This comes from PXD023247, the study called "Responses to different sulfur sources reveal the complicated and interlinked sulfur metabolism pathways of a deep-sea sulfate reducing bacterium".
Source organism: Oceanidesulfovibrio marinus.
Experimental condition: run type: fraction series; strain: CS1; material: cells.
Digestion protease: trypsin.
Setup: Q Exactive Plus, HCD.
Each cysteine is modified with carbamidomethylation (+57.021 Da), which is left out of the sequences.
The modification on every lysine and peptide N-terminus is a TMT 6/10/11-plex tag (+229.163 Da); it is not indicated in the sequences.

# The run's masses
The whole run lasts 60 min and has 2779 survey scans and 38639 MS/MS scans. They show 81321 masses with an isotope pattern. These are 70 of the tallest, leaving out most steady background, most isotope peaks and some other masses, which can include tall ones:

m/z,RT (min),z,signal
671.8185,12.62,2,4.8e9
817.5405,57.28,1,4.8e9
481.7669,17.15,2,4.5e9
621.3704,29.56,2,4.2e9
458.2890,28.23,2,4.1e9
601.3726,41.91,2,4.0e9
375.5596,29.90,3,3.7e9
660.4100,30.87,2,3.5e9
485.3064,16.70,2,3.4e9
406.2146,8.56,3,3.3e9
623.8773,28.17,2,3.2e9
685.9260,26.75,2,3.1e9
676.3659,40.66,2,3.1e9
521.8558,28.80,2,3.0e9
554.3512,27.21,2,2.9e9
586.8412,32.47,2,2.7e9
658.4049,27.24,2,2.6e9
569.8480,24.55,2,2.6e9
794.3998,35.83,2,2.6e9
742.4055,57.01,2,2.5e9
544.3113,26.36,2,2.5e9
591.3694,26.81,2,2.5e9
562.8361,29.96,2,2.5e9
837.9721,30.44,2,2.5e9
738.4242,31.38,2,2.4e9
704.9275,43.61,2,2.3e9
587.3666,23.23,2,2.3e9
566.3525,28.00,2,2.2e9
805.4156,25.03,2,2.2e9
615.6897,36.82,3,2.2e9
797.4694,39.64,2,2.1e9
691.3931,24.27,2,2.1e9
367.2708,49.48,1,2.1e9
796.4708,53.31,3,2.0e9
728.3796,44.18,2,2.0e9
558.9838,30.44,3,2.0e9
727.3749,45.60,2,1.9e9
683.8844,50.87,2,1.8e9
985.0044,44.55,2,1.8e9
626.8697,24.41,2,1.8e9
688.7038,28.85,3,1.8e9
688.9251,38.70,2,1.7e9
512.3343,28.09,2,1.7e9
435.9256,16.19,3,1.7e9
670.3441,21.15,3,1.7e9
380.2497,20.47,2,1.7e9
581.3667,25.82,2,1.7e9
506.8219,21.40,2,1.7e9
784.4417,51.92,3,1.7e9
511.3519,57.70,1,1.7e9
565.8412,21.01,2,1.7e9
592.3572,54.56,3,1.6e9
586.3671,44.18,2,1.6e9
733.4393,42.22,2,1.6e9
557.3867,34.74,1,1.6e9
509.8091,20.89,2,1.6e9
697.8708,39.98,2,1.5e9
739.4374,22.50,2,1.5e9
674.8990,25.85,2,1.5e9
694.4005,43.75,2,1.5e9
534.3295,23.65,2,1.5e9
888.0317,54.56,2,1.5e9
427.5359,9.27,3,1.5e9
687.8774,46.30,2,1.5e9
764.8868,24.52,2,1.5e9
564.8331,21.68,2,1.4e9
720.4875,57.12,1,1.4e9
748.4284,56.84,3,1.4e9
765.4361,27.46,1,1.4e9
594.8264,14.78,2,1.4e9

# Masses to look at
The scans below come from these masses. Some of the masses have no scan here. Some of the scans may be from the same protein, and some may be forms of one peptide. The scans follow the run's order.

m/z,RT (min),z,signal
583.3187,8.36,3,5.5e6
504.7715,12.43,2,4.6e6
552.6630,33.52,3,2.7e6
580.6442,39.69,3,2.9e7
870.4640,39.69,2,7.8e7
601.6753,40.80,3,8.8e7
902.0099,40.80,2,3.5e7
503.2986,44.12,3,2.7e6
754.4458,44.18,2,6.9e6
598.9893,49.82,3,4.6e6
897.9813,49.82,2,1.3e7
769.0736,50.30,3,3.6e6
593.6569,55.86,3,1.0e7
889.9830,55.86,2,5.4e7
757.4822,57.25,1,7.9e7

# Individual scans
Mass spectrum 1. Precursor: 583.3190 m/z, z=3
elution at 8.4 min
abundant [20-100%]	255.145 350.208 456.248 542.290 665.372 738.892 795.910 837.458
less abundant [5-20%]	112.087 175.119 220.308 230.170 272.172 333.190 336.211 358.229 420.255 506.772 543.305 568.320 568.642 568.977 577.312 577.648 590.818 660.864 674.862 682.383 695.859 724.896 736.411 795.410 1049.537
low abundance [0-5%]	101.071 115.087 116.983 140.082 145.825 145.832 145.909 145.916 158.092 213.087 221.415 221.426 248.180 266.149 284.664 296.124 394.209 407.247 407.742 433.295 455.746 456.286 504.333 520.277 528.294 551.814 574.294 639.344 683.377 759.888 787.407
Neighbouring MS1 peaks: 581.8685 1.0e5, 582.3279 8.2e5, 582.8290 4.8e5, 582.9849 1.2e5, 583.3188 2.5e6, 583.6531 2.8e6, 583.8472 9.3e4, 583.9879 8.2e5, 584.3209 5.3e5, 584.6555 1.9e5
Fragment ions:
m/z 101.07: Imm-Q
m/z 112.09: Imm-R-NH3
m/z 158.09: y1-NH3
m/z 175.12: y1
m/z 213.09: int PD
m/z 230.17: whole tag
m/z 255.15: y2-NH3
m/z 266.15: int APP
m/z 272.17: y2
m/z 284.66: y5²⁺
m/z 333.19: y6²⁺
m/z 350.21: b4²⁺
m/z 358.23: b1
m/z 394.21: int PPAQ
m/z 456.25: b6²⁺
m/z 506.77: b7²⁺
m/z 542.29: b8²⁺
m/z 543.31: b3
m/z 568.32: y5
m/z 577.31: precursor-H2O³⁺
m/z 577.65: precursor-NH3³⁺
m/z 590.82: b9²⁺
m/z 639.34: b10²⁺
m/z 665.37: y6
m/z 674.86: b11²⁺
m/z 682.38: b4-NH3
m/z 695.86: y13²⁺
m/z 736.41: y7
m/z 738.89: b12²⁺
m/z 837.46: y8
m/z 1049.54: y10
Ranking:
  QGQRPDTAPPAQPR [high, 99%]
Source protein: SagB/ThcOx family dehydrogenase (E8L03_08870, A0ABX6NFF8)

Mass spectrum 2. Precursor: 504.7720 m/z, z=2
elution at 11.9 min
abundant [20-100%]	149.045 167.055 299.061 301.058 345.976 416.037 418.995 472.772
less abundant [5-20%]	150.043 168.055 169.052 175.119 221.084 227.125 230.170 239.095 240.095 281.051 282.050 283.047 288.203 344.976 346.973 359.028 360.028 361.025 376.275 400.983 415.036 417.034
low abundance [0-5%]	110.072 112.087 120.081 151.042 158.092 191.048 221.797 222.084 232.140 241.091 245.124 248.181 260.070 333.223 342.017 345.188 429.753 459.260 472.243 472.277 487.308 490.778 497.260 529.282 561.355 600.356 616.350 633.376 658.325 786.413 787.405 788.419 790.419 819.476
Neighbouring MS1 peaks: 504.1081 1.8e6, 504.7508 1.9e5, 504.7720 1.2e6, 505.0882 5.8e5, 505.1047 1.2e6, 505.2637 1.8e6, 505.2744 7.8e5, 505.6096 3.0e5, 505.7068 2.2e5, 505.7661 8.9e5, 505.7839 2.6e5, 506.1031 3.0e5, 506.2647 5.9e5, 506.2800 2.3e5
Fragment ions:
m/z 112.09: Imm-R-NH3
m/z 158.09: y1-NH3
m/z 175.12: y1
m/z 230.17: whole tag
m/z 245.12: y2-NH3
m/z 345.19: y3-CH4SO
m/z 472.77: precursor-CH4SO²⁺
m/z 600.36: b4
Ranking:
  GLAEM(ox)SR [fairly high, 90%]
Source protein: Glycerol-3-phosphate dehydrogenase [NAD(P)+] (gpsA, A0ABX6NHU0)

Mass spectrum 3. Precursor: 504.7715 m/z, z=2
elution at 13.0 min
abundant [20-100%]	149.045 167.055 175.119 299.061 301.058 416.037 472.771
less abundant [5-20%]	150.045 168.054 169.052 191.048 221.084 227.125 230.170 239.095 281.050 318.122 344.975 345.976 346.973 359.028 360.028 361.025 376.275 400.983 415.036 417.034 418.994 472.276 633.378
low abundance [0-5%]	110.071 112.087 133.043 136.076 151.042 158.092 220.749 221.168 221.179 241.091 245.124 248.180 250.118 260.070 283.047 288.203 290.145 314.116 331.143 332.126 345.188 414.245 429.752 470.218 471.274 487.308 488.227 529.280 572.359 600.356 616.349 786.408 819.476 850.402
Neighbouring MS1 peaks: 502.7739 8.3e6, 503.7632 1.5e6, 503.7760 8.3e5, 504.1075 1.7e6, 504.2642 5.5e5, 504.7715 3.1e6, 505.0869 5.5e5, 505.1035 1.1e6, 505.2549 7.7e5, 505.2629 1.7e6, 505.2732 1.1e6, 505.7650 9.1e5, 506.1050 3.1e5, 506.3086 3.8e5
Fragment ions:
m/z 112.09: Imm-R-NH3
m/z 158.09: y1-NH3
m/z 175.12: y1
m/z 230.17: whole tag
m/z 245.12: y2-NH3
m/z 345.19: y3-CH4SO
m/z 472.77: precursor-CH4SO²⁺
m/z 572.36: a4
m/z 600.36: b4
Ranking:
  GLAEM(ox)SR [fairly high, 90%]
Source protein: Glycerol-3-phosphate dehydrogenase [NAD(P)+] (gpsA, A0ABX6NHU0)

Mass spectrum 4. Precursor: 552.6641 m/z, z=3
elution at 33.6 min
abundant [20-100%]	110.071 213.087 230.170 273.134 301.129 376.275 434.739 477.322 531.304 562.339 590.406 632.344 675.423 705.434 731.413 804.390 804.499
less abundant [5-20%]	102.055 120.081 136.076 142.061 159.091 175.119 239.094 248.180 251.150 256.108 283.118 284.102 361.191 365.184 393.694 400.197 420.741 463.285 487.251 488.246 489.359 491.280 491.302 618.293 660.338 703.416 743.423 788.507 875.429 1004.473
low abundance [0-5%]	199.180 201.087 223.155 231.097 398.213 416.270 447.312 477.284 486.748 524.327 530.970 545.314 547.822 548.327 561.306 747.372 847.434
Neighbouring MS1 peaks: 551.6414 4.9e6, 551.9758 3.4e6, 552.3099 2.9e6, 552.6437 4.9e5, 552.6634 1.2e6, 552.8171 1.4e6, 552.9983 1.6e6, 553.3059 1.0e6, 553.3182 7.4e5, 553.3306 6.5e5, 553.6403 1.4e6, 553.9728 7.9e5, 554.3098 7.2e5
Fragment ions:
m/z 102.06: Imm-E
m/z 110.07: Imm-H
m/z 201.09: int EA
m/z 213.09: int TE-H2O
m/z 223.16: int HL-CO
m/z 230.17: whole tag
m/z 231.10: int TE
m/z 251.15: int HL
m/z 376.28: y1
m/z 434.74: b6²⁺
m/z 463.29: y6²⁺
m/z 491.28: b7²⁺
m/z 491.30: y2
m/z 545.31: y3-NH3
m/z 547.82: b8²⁺
m/z 548.33: b8²⁺ M+1
m/z 561.31: b3
m/z 562.34: y3
m/z 632.34: b4
m/z 675.42: y4
m/z 703.42: a5
m/z 731.41: b5
m/z 788.51: y5
Ranking:
  TTEAVHLLADK [high, 99%]
Source protein: Glycerol-3-phosphate dehydrogenase [NAD(P)+] (gpsA, A0ABX6NHU0)

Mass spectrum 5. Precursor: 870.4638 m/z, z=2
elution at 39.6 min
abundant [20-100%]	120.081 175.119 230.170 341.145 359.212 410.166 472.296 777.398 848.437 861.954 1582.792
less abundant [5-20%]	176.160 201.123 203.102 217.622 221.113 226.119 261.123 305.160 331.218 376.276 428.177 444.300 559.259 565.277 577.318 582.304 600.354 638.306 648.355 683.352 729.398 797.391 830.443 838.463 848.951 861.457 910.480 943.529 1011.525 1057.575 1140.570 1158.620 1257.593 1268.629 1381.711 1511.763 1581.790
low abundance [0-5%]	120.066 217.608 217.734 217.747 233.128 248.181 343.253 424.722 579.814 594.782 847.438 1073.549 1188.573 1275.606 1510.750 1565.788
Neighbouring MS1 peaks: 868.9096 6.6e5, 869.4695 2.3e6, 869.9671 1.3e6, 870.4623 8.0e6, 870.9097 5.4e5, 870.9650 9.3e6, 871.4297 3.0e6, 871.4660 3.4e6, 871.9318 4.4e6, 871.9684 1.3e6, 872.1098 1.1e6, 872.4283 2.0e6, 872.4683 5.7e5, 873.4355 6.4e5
Fragment ions:
m/z 120.08: Imm-F
m/z 175.12: y1
m/z 230.17: whole tag
m/z 233.13: int PY-CO
m/z 261.12: int PY
m/z 305.16: y2-NH3
m/z 331.22: a1
m/z 359.21: b1
m/z 444.30: a2
m/z 472.30: b2
m/z 565.28: y4-NH3
m/z 582.30: y4
m/z 600.35: b3
m/z 683.35: y5
m/z 729.40: b4
m/z 797.39: y6
m/z 830.44: b5
m/z 861.46: precursor-H2O²⁺
m/z 861.95: precursor-NH3²⁺
m/z 910.48: y7
m/z 943.53: b6
m/z 1011.53: y8
m/z 1057.58: b7
m/z 1140.57: y9
m/z 1158.62: b8
m/z 1268.63: y10
m/z 1381.71: y11
m/z 1565.79: b11
Ranking:
  ELQETLNTPYFR [high, 99%]
Source protein: Glycerol-3-phosphate dehydrogenase [NAD(P)+] (gpsA, A0ABX6NHU0)

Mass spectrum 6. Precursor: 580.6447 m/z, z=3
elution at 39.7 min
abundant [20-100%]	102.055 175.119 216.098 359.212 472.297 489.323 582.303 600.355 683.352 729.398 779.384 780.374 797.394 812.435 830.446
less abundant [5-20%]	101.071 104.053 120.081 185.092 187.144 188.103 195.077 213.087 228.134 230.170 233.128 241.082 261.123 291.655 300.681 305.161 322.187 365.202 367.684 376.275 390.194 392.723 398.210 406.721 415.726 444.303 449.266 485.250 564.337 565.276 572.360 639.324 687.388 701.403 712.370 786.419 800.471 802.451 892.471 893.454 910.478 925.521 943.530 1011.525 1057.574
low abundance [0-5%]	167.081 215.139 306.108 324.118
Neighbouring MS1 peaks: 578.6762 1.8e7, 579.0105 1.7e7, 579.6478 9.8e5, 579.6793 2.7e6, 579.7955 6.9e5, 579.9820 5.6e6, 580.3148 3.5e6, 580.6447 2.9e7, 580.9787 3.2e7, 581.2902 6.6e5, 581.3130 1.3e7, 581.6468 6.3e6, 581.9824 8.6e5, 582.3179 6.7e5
The same neutral mass as scan 5, in a different charge state and at about the same time. The peaks in common include that scan's b6, b7, y1, y4, y5, y6, y7 and y8.
Fragment ions:
m/z 101.07: Imm-Q
m/z 102.06: Imm-E
m/z 120.08: Imm-F
m/z 175.12: y1
m/z 187.14: int TL-CO
m/z 188.10: int NT-CO
m/z 215.14: int TL
m/z 216.10: int NT
m/z 228.13: int LN
m/z 230.17: whole tag
m/z 233.13: int PY-CO
m/z 261.12: int PY
m/z 291.66: y4²⁺
m/z 305.16: y2-NH3
m/z 322.19: y2
m/z 359.21: b1
m/z 390.19: y6-H2O²⁺
m/z 444.30: a2
m/z 472.30: b2
m/z 485.25: y3
m/z 565.28: y4-NH3
m/z 572.36: a3
m/z 582.30: y4
m/z 600.36: b3
m/z 683.35: y5
m/z 701.40: a4
m/z 712.37: b4-NH3
m/z 729.40: b4
m/z 779.38: y6-H2O
m/z 780.37: y6-NH3
m/z 797.39: y6
m/z 802.45: a5
m/z 812.44: b5-H2O
m/z 830.45: b5
m/z 892.47: y7-H2O
m/z 893.45: y7-NH3
m/z 910.48: y7
m/z 925.52: b6-H2O
m/z 943.53: b6
m/z 1011.53: y8
m/z 1057.57: b7
Ranking:
  ELQETLNTPYFR [high, 99%]
Source protein: Glycerol-3-phosphate dehydrogenase [NAD(P)+] (gpsA, A0ABX6NHU0)

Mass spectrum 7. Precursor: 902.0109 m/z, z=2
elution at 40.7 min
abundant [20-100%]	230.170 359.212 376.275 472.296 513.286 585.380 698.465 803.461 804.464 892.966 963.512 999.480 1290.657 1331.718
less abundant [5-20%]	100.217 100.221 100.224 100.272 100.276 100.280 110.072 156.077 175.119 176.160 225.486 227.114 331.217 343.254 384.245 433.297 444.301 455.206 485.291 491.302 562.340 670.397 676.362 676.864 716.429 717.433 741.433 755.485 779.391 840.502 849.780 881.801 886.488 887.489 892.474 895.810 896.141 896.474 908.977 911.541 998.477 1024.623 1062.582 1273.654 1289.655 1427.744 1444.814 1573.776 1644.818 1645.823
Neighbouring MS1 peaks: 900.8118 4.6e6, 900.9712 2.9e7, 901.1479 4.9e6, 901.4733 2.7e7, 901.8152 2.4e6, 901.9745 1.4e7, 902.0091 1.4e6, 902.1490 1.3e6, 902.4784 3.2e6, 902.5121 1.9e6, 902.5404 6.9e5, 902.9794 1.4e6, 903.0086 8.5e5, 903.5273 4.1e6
Fragment ions:
m/z 230.17: whole tag
m/z 331.22: a1
m/z 359.21: b1
m/z 376.28: y1
m/z 444.30: a2
m/z 472.30: b2
m/z 491.30: y2
m/z 562.34: y3
m/z 670.40: b4
m/z 741.43: b5
m/z 779.39: y5
m/z 840.50: b6
m/z 892.47: y6
m/z 911.54: b7
m/z 963.51: y7
m/z 1024.62: b8
m/z 1062.58: y8
m/z 1331.72: y11
m/z 1427.74: b12
m/z 1444.81: y12
Ranking:
  ELPTAVALGCADK [high, 99%]
Source protein: Glycerol-3-phosphate dehydrogenase [NAD(P)+] (gpsA, A0ABX6NHU0)

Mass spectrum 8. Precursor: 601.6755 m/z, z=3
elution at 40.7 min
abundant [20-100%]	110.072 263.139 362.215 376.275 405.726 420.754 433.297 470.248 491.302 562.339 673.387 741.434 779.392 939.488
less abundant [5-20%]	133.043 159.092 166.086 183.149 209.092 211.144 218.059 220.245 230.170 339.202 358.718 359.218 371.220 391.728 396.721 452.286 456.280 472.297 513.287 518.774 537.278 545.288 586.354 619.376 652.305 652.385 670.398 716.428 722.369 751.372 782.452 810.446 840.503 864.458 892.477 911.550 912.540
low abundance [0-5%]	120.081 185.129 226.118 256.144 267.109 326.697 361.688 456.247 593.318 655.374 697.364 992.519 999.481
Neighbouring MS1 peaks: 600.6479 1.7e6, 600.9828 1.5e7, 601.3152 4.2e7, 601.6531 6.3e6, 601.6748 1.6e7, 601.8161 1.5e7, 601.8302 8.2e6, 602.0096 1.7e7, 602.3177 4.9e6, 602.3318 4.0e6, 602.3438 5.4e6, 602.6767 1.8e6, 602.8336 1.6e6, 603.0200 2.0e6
The same neutral mass as scan 7, in a different charge state and at about the same time. Recurring here: scan 7's b4, b5, b6, y1, y2, y3, y5 and y6.
Fragment ions:
m/z 133.04: Imm-C(cam)
m/z 230.17: whole tag
m/z 361.69: y4²⁺
m/z 376.28: y1
m/z 472.30: b2
m/z 491.30: y2
m/z 562.34: y3
m/z 652.39: b4-H2O
m/z 670.40: b4
m/z 722.37: y4
m/z 741.43: b5
m/z 779.39: y5
m/z 840.50: b6
m/z 892.48: y6
Ranking:
  ELPTAVALGCADK [high, 99%]
Source protein: Glycerol-3-phosphate dehydrogenase [NAD(P)+] (gpsA, A0ABX6NHU0)

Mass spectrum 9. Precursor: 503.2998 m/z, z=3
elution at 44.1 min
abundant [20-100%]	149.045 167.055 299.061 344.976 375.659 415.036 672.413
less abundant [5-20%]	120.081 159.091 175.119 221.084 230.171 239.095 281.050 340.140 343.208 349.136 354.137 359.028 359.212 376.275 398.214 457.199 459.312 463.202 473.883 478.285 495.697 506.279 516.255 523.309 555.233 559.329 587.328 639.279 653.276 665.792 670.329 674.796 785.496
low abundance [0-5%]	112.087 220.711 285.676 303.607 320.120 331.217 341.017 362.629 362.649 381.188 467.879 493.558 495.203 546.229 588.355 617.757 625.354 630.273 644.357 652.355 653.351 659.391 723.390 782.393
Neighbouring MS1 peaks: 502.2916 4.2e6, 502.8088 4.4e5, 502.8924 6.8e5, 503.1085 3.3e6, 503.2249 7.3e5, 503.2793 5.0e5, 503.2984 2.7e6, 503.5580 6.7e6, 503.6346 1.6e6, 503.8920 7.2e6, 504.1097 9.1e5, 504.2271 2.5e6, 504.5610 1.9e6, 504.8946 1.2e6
Fragment ions:
m/z 230.17: whole tag
m/z 376.28: y1
m/z 459.31: y2-CH4SO
m/z 506.28: y2-NH3
m/z 523.31: y2
m/z 559.33: b3
m/z 588.36: y3-CH4SO
m/z 652.36: y3
m/z 659.39: y4-CH4SO
m/z 672.41: b4
m/z 723.39: y4
m/z 785.50: b5
Ranking:
  LTDILAEM(ox)K [fairly high, 90%]
Source protein: Glycerol-3-phosphate dehydrogenase [NAD(P)+] (gpsA, A0ABX6NHU0)

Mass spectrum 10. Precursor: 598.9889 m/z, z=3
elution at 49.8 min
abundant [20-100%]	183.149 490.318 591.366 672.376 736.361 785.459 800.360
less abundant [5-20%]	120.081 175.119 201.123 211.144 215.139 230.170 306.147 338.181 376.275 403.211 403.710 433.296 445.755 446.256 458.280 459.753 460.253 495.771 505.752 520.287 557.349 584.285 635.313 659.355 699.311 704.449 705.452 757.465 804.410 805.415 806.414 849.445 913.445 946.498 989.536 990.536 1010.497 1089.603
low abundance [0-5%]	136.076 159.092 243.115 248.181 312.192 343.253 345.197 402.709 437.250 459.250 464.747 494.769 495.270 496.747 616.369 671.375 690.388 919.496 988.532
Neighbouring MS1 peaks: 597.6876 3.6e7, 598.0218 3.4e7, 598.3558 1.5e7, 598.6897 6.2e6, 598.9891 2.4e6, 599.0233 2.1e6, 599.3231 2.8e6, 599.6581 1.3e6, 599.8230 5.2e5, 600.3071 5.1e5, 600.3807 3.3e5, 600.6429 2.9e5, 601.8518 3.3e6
Fragment ions:
m/z 136.08: Imm-Y
m/z 175.12: y1
m/z 230.17: whole tag
m/z 312.19: int PIT
m/z 338.18: y2
m/z 343.25: b1
m/z 437.25: y3
m/z 458.28: b2
m/z 496.75: y8-H2O²⁺
m/z 505.75: y8²⁺
m/z 520.29: y4-CH4SO
m/z 557.35: b3
m/z 584.29: y4
m/z 635.31: y5-CH4SO
m/z 672.38: b4
m/z 699.31: y5
m/z 736.36: y6-CH4SO
m/z 757.47: a5
m/z 785.46: b5
m/z 800.36: y6
m/z 849.45: y7-CH4SO
m/z 913.45: y7
m/z 946.50: y8-CH4SO
m/z 1010.50: y8
Ranking:
  LDVDLPITDM(ox)VYR [high, 99%]
Source protein: Glycerol-3-phosphate dehydrogenase [NAD(P)+] (gpsA, A0ABX6NHU0)
Likely interfering peptide: AM(ox)LQDIAVLTGGK (3+, m/z 597.69): y1 376.28, y2 433.30, y3 490.32, y4 591.37, y5 704.45, b5 804.41, b7 988.53

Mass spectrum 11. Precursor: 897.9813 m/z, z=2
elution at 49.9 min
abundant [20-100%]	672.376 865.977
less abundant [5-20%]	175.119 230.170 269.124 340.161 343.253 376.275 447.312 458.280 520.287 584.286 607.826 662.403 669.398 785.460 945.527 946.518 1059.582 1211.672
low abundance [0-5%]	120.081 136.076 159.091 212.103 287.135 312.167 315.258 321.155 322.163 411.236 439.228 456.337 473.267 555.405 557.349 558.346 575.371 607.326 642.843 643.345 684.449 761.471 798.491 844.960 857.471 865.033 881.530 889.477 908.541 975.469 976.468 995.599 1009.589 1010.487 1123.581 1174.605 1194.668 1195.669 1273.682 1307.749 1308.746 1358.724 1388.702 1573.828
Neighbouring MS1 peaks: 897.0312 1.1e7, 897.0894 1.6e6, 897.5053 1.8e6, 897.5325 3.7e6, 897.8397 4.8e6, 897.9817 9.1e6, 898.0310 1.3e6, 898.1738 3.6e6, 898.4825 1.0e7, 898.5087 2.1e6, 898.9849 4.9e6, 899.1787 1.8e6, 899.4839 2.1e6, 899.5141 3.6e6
Same neutral mass as scan 10, in a different charge state and at about the same time. Recurring here: scan 10's b1, b2, b3, b4, b5, y1 and y4.
Fragment ions:
m/z 136.08: Imm-Y
m/z 175.12: y1
m/z 230.17: whole tag
m/z 315.26: a1
m/z 321.16: y2-NH3
m/z 343.25: b1
m/z 458.28: b2
m/z 520.29: y4-CH4SO
m/z 557.35: b3
m/z 584.29: y4
m/z 672.38: b4
m/z 785.46: b5
m/z 865.98: precursor-CH4SO²⁺
m/z 995.60: b7
m/z 1059.58: y9-CH4SO
m/z 1123.58: y9
m/z 1174.61: y10-CH4SO
m/z 1211.67: b9
m/z 1273.68: y11-CH4SO
m/z 1388.70: y12-CH4SO
Ranking:
  LDVDLPITDM(ox)VYR [high, 99%]
Source protein: Glycerol-3-phosphate dehydrogenase [NAD(P)+] (gpsA, A0ABX6NHU0)

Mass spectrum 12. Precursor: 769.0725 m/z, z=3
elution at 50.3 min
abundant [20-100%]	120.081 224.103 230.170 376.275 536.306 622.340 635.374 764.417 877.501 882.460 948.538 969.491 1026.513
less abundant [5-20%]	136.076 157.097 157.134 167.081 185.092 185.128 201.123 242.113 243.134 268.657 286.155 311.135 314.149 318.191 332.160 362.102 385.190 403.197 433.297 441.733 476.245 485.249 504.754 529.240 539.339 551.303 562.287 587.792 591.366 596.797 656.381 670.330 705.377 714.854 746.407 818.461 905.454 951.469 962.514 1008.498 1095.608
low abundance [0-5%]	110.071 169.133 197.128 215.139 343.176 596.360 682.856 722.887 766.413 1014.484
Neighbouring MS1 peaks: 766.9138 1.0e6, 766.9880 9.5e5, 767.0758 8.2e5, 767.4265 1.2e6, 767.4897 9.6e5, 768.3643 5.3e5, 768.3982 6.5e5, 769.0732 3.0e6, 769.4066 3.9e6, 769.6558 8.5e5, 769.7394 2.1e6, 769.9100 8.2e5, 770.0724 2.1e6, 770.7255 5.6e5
Fragment ions:
m/z 120.08: Imm-F
m/z 157.10: int PS-CO
m/z 157.13: int AL-CO
m/z 167.08: int PS-H2O
m/z 185.09: int PS
m/z 185.13: int AL
m/z 201.12: int LS
m/z 215.14: int LE-CO
m/z 224.10: int SGP-H2O
m/z 230.17: whole tag
m/z 242.11: int SGP
m/z 243.13: int LE
m/z 268.66: y2²⁺
m/z 314.15: int PSF-H2O
m/z 318.19: y3²⁺
m/z 332.16: int PSF
m/z 376.28: y1
m/z 403.20: int PSFA
m/z 536.31: y2
m/z 551.30: b3
m/z 622.34: b4
m/z 635.37: y3
m/z 705.38: b5-CH4SO
m/z 746.41: y4-H2O
m/z 764.42: y4
m/z 818.46: b6-CH4SO
m/z 877.50: y5
m/z 882.46: b6
m/z 948.54: y6
m/z 962.51: b8-CH4SO
m/z 969.49: b7
m/z 1008.50: b8-H2O
m/z 1026.51: b8
m/z 1095.61: y7
Ranking:
  SSFAM(ox)LSGPSFALEVCK [high, 99%]
Source protein: Glycerol-3-phosphate dehydrogenase [NAD(P)+] (gpsA, A0ABX6NHU0)

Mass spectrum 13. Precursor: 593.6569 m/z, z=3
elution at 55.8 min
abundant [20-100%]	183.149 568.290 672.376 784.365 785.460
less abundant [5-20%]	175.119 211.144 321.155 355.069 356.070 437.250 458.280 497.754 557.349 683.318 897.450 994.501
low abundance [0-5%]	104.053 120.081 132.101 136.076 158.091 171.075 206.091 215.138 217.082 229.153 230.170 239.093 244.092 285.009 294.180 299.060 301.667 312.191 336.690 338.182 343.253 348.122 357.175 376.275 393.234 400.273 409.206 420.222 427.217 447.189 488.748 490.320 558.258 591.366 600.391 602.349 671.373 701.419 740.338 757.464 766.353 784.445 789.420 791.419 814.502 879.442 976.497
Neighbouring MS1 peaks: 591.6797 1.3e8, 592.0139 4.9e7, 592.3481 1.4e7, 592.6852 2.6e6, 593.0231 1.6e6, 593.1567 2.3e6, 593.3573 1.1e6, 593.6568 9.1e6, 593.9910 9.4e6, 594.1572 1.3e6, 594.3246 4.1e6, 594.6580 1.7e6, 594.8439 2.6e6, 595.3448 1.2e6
Against scan 10, the neutral mass is about 16.00 Da lighter. The peaks in common include scan 10's b1, b2, b3, b4, b5, y1, y2 and y3. Moved by the same mass: that scan's y4 to 568.29, y5 to 683.32, y6 to 784.37, y7 to 897.45, y8 to 994.50.
Fragment ions:
m/z 104.05: Imm-M
m/z 136.08: Imm-Y
m/z 158.09: y1-NH3
m/z 175.12: y1
m/z 183.15: int LP-CO
m/z 211.14: int LP
m/z 215.14: int IT
m/z 217.08: int TD
m/z 230.17: whole tag
m/z 294.18: int PIT-H2O
m/z 312.19: int PIT
m/z 321.16: y2-NH3
m/z 338.18: y2
m/z 343.25: b1
m/z 348.12: int TDM
m/z 420.22: y3-NH3
m/z 427.22: int PITD
m/z 437.25: y3
m/z 447.19: int TDMV
m/z 458.28: b2
m/z 488.75: y8-H2O²⁺
m/z 497.75: y8²⁺
m/z 557.35: b3
m/z 558.26: int PITDM
m/z 568.29: y4
m/z 672.38: b4
m/z 683.32: y5
m/z 757.46: a5
m/z 766.35: y6-H2O
m/z 784.37: y6
m/z 785.46: b5
m/z 879.44: y7-H2O
m/z 897.45: y7
m/z 976.50: y8-H2O
m/z 994.50: y8
Ranking:
  LDVDLPITDMVYR [high, 99%]
Source protein: Glycerol-3-phosphate dehydrogenase [NAD(P)+] (gpsA, A0ABX6NHU0)

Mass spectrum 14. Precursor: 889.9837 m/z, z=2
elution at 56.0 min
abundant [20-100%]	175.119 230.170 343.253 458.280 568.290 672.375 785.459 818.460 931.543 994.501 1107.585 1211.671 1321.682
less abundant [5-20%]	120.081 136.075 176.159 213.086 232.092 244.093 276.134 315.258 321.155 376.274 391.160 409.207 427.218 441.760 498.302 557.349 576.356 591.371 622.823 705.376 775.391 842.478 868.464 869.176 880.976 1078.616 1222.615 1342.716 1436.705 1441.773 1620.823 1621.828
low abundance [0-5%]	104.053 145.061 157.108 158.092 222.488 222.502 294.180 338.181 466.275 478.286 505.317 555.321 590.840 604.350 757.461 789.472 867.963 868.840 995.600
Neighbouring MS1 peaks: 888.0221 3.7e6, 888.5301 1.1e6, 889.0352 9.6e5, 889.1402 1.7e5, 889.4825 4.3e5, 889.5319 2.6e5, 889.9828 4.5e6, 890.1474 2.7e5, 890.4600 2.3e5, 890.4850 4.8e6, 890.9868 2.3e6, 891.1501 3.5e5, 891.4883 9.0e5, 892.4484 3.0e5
Same neutral mass as scan 13, in a different charge state and at about the same time. Recurring here: that scan's b2, b3, b4, b5, y1, y2, y4 and y8.
Fragment ions:
m/z 104.05: Imm-M
m/z 136.08: Imm-Y
m/z 157.11: y1-H2O
m/z 158.09: y1-NH3
m/z 175.12: y1
m/z 230.17: whole tag
m/z 315.26: a1
m/z 321.16: y2-NH3
m/z 338.18: y2
m/z 343.25: b1
m/z 427.22: int PITD
m/z 458.28: b2
m/z 557.35: b3
m/z 568.29: y4
m/z 672.38: b4
m/z 757.46: a5
m/z 785.46: b5
m/z 880.98: precursor-H2O²⁺
m/z 994.50: y8
m/z 995.60: b7
m/z 1107.59: y9
m/z 1211.67: b9
m/z 1222.62: y10
m/z 1321.68: y11
m/z 1342.72: b10
m/z 1436.71: y12
m/z 1441.77: b11
Ranking:
  LDVDLPITDMVYR [high, 99%]
Source protein: Glycerol-3-phosphate dehydrogenase [NAD(P)+] (gpsA, A0ABX6NHU0)

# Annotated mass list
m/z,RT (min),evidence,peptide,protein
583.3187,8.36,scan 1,QGQRPDTAPPAQPR,SagB/ThcOx family dehydrogenase (A0ABX6NFF8)
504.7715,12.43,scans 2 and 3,GLAEM(ox)SR,gpsA
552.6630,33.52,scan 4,TTEAVHLLADK,gpsA
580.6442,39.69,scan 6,ELQETLNTPYFR,gpsA
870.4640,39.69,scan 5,ELQETLNTPYFR,gpsA
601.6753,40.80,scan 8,ELPTAVALGCADK,gpsA
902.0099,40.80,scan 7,ELPTAVALGCADK,gpsA
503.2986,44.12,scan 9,LTDILAEM(ox)K,gpsA
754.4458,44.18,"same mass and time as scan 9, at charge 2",LTDILAEM(ox)K,gpsA
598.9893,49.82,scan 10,LDVDLPITDM(ox)VYR,gpsA
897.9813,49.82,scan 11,LDVDLPITDM(ox)VYR,gpsA
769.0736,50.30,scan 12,SSFAM(ox)LSGPSFALEVCK,gpsA
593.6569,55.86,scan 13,LDVDLPITDMVYR,gpsA
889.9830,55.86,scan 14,LDVDLPITDMVYR,gpsA
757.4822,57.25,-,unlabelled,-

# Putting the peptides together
- Scans 2, 3, 4, 5, 6, 7, 8, 9, 10, 11, 12, 13 and 14: 7 peptides of Glycerol-3-phosphate dehydrogenase [NAD(P)+] (gpsA, A0ABX6NHU0). These scans cover residues 128-157, 162-173, 217-223, 268-276 and 284-307 of its 330 residues.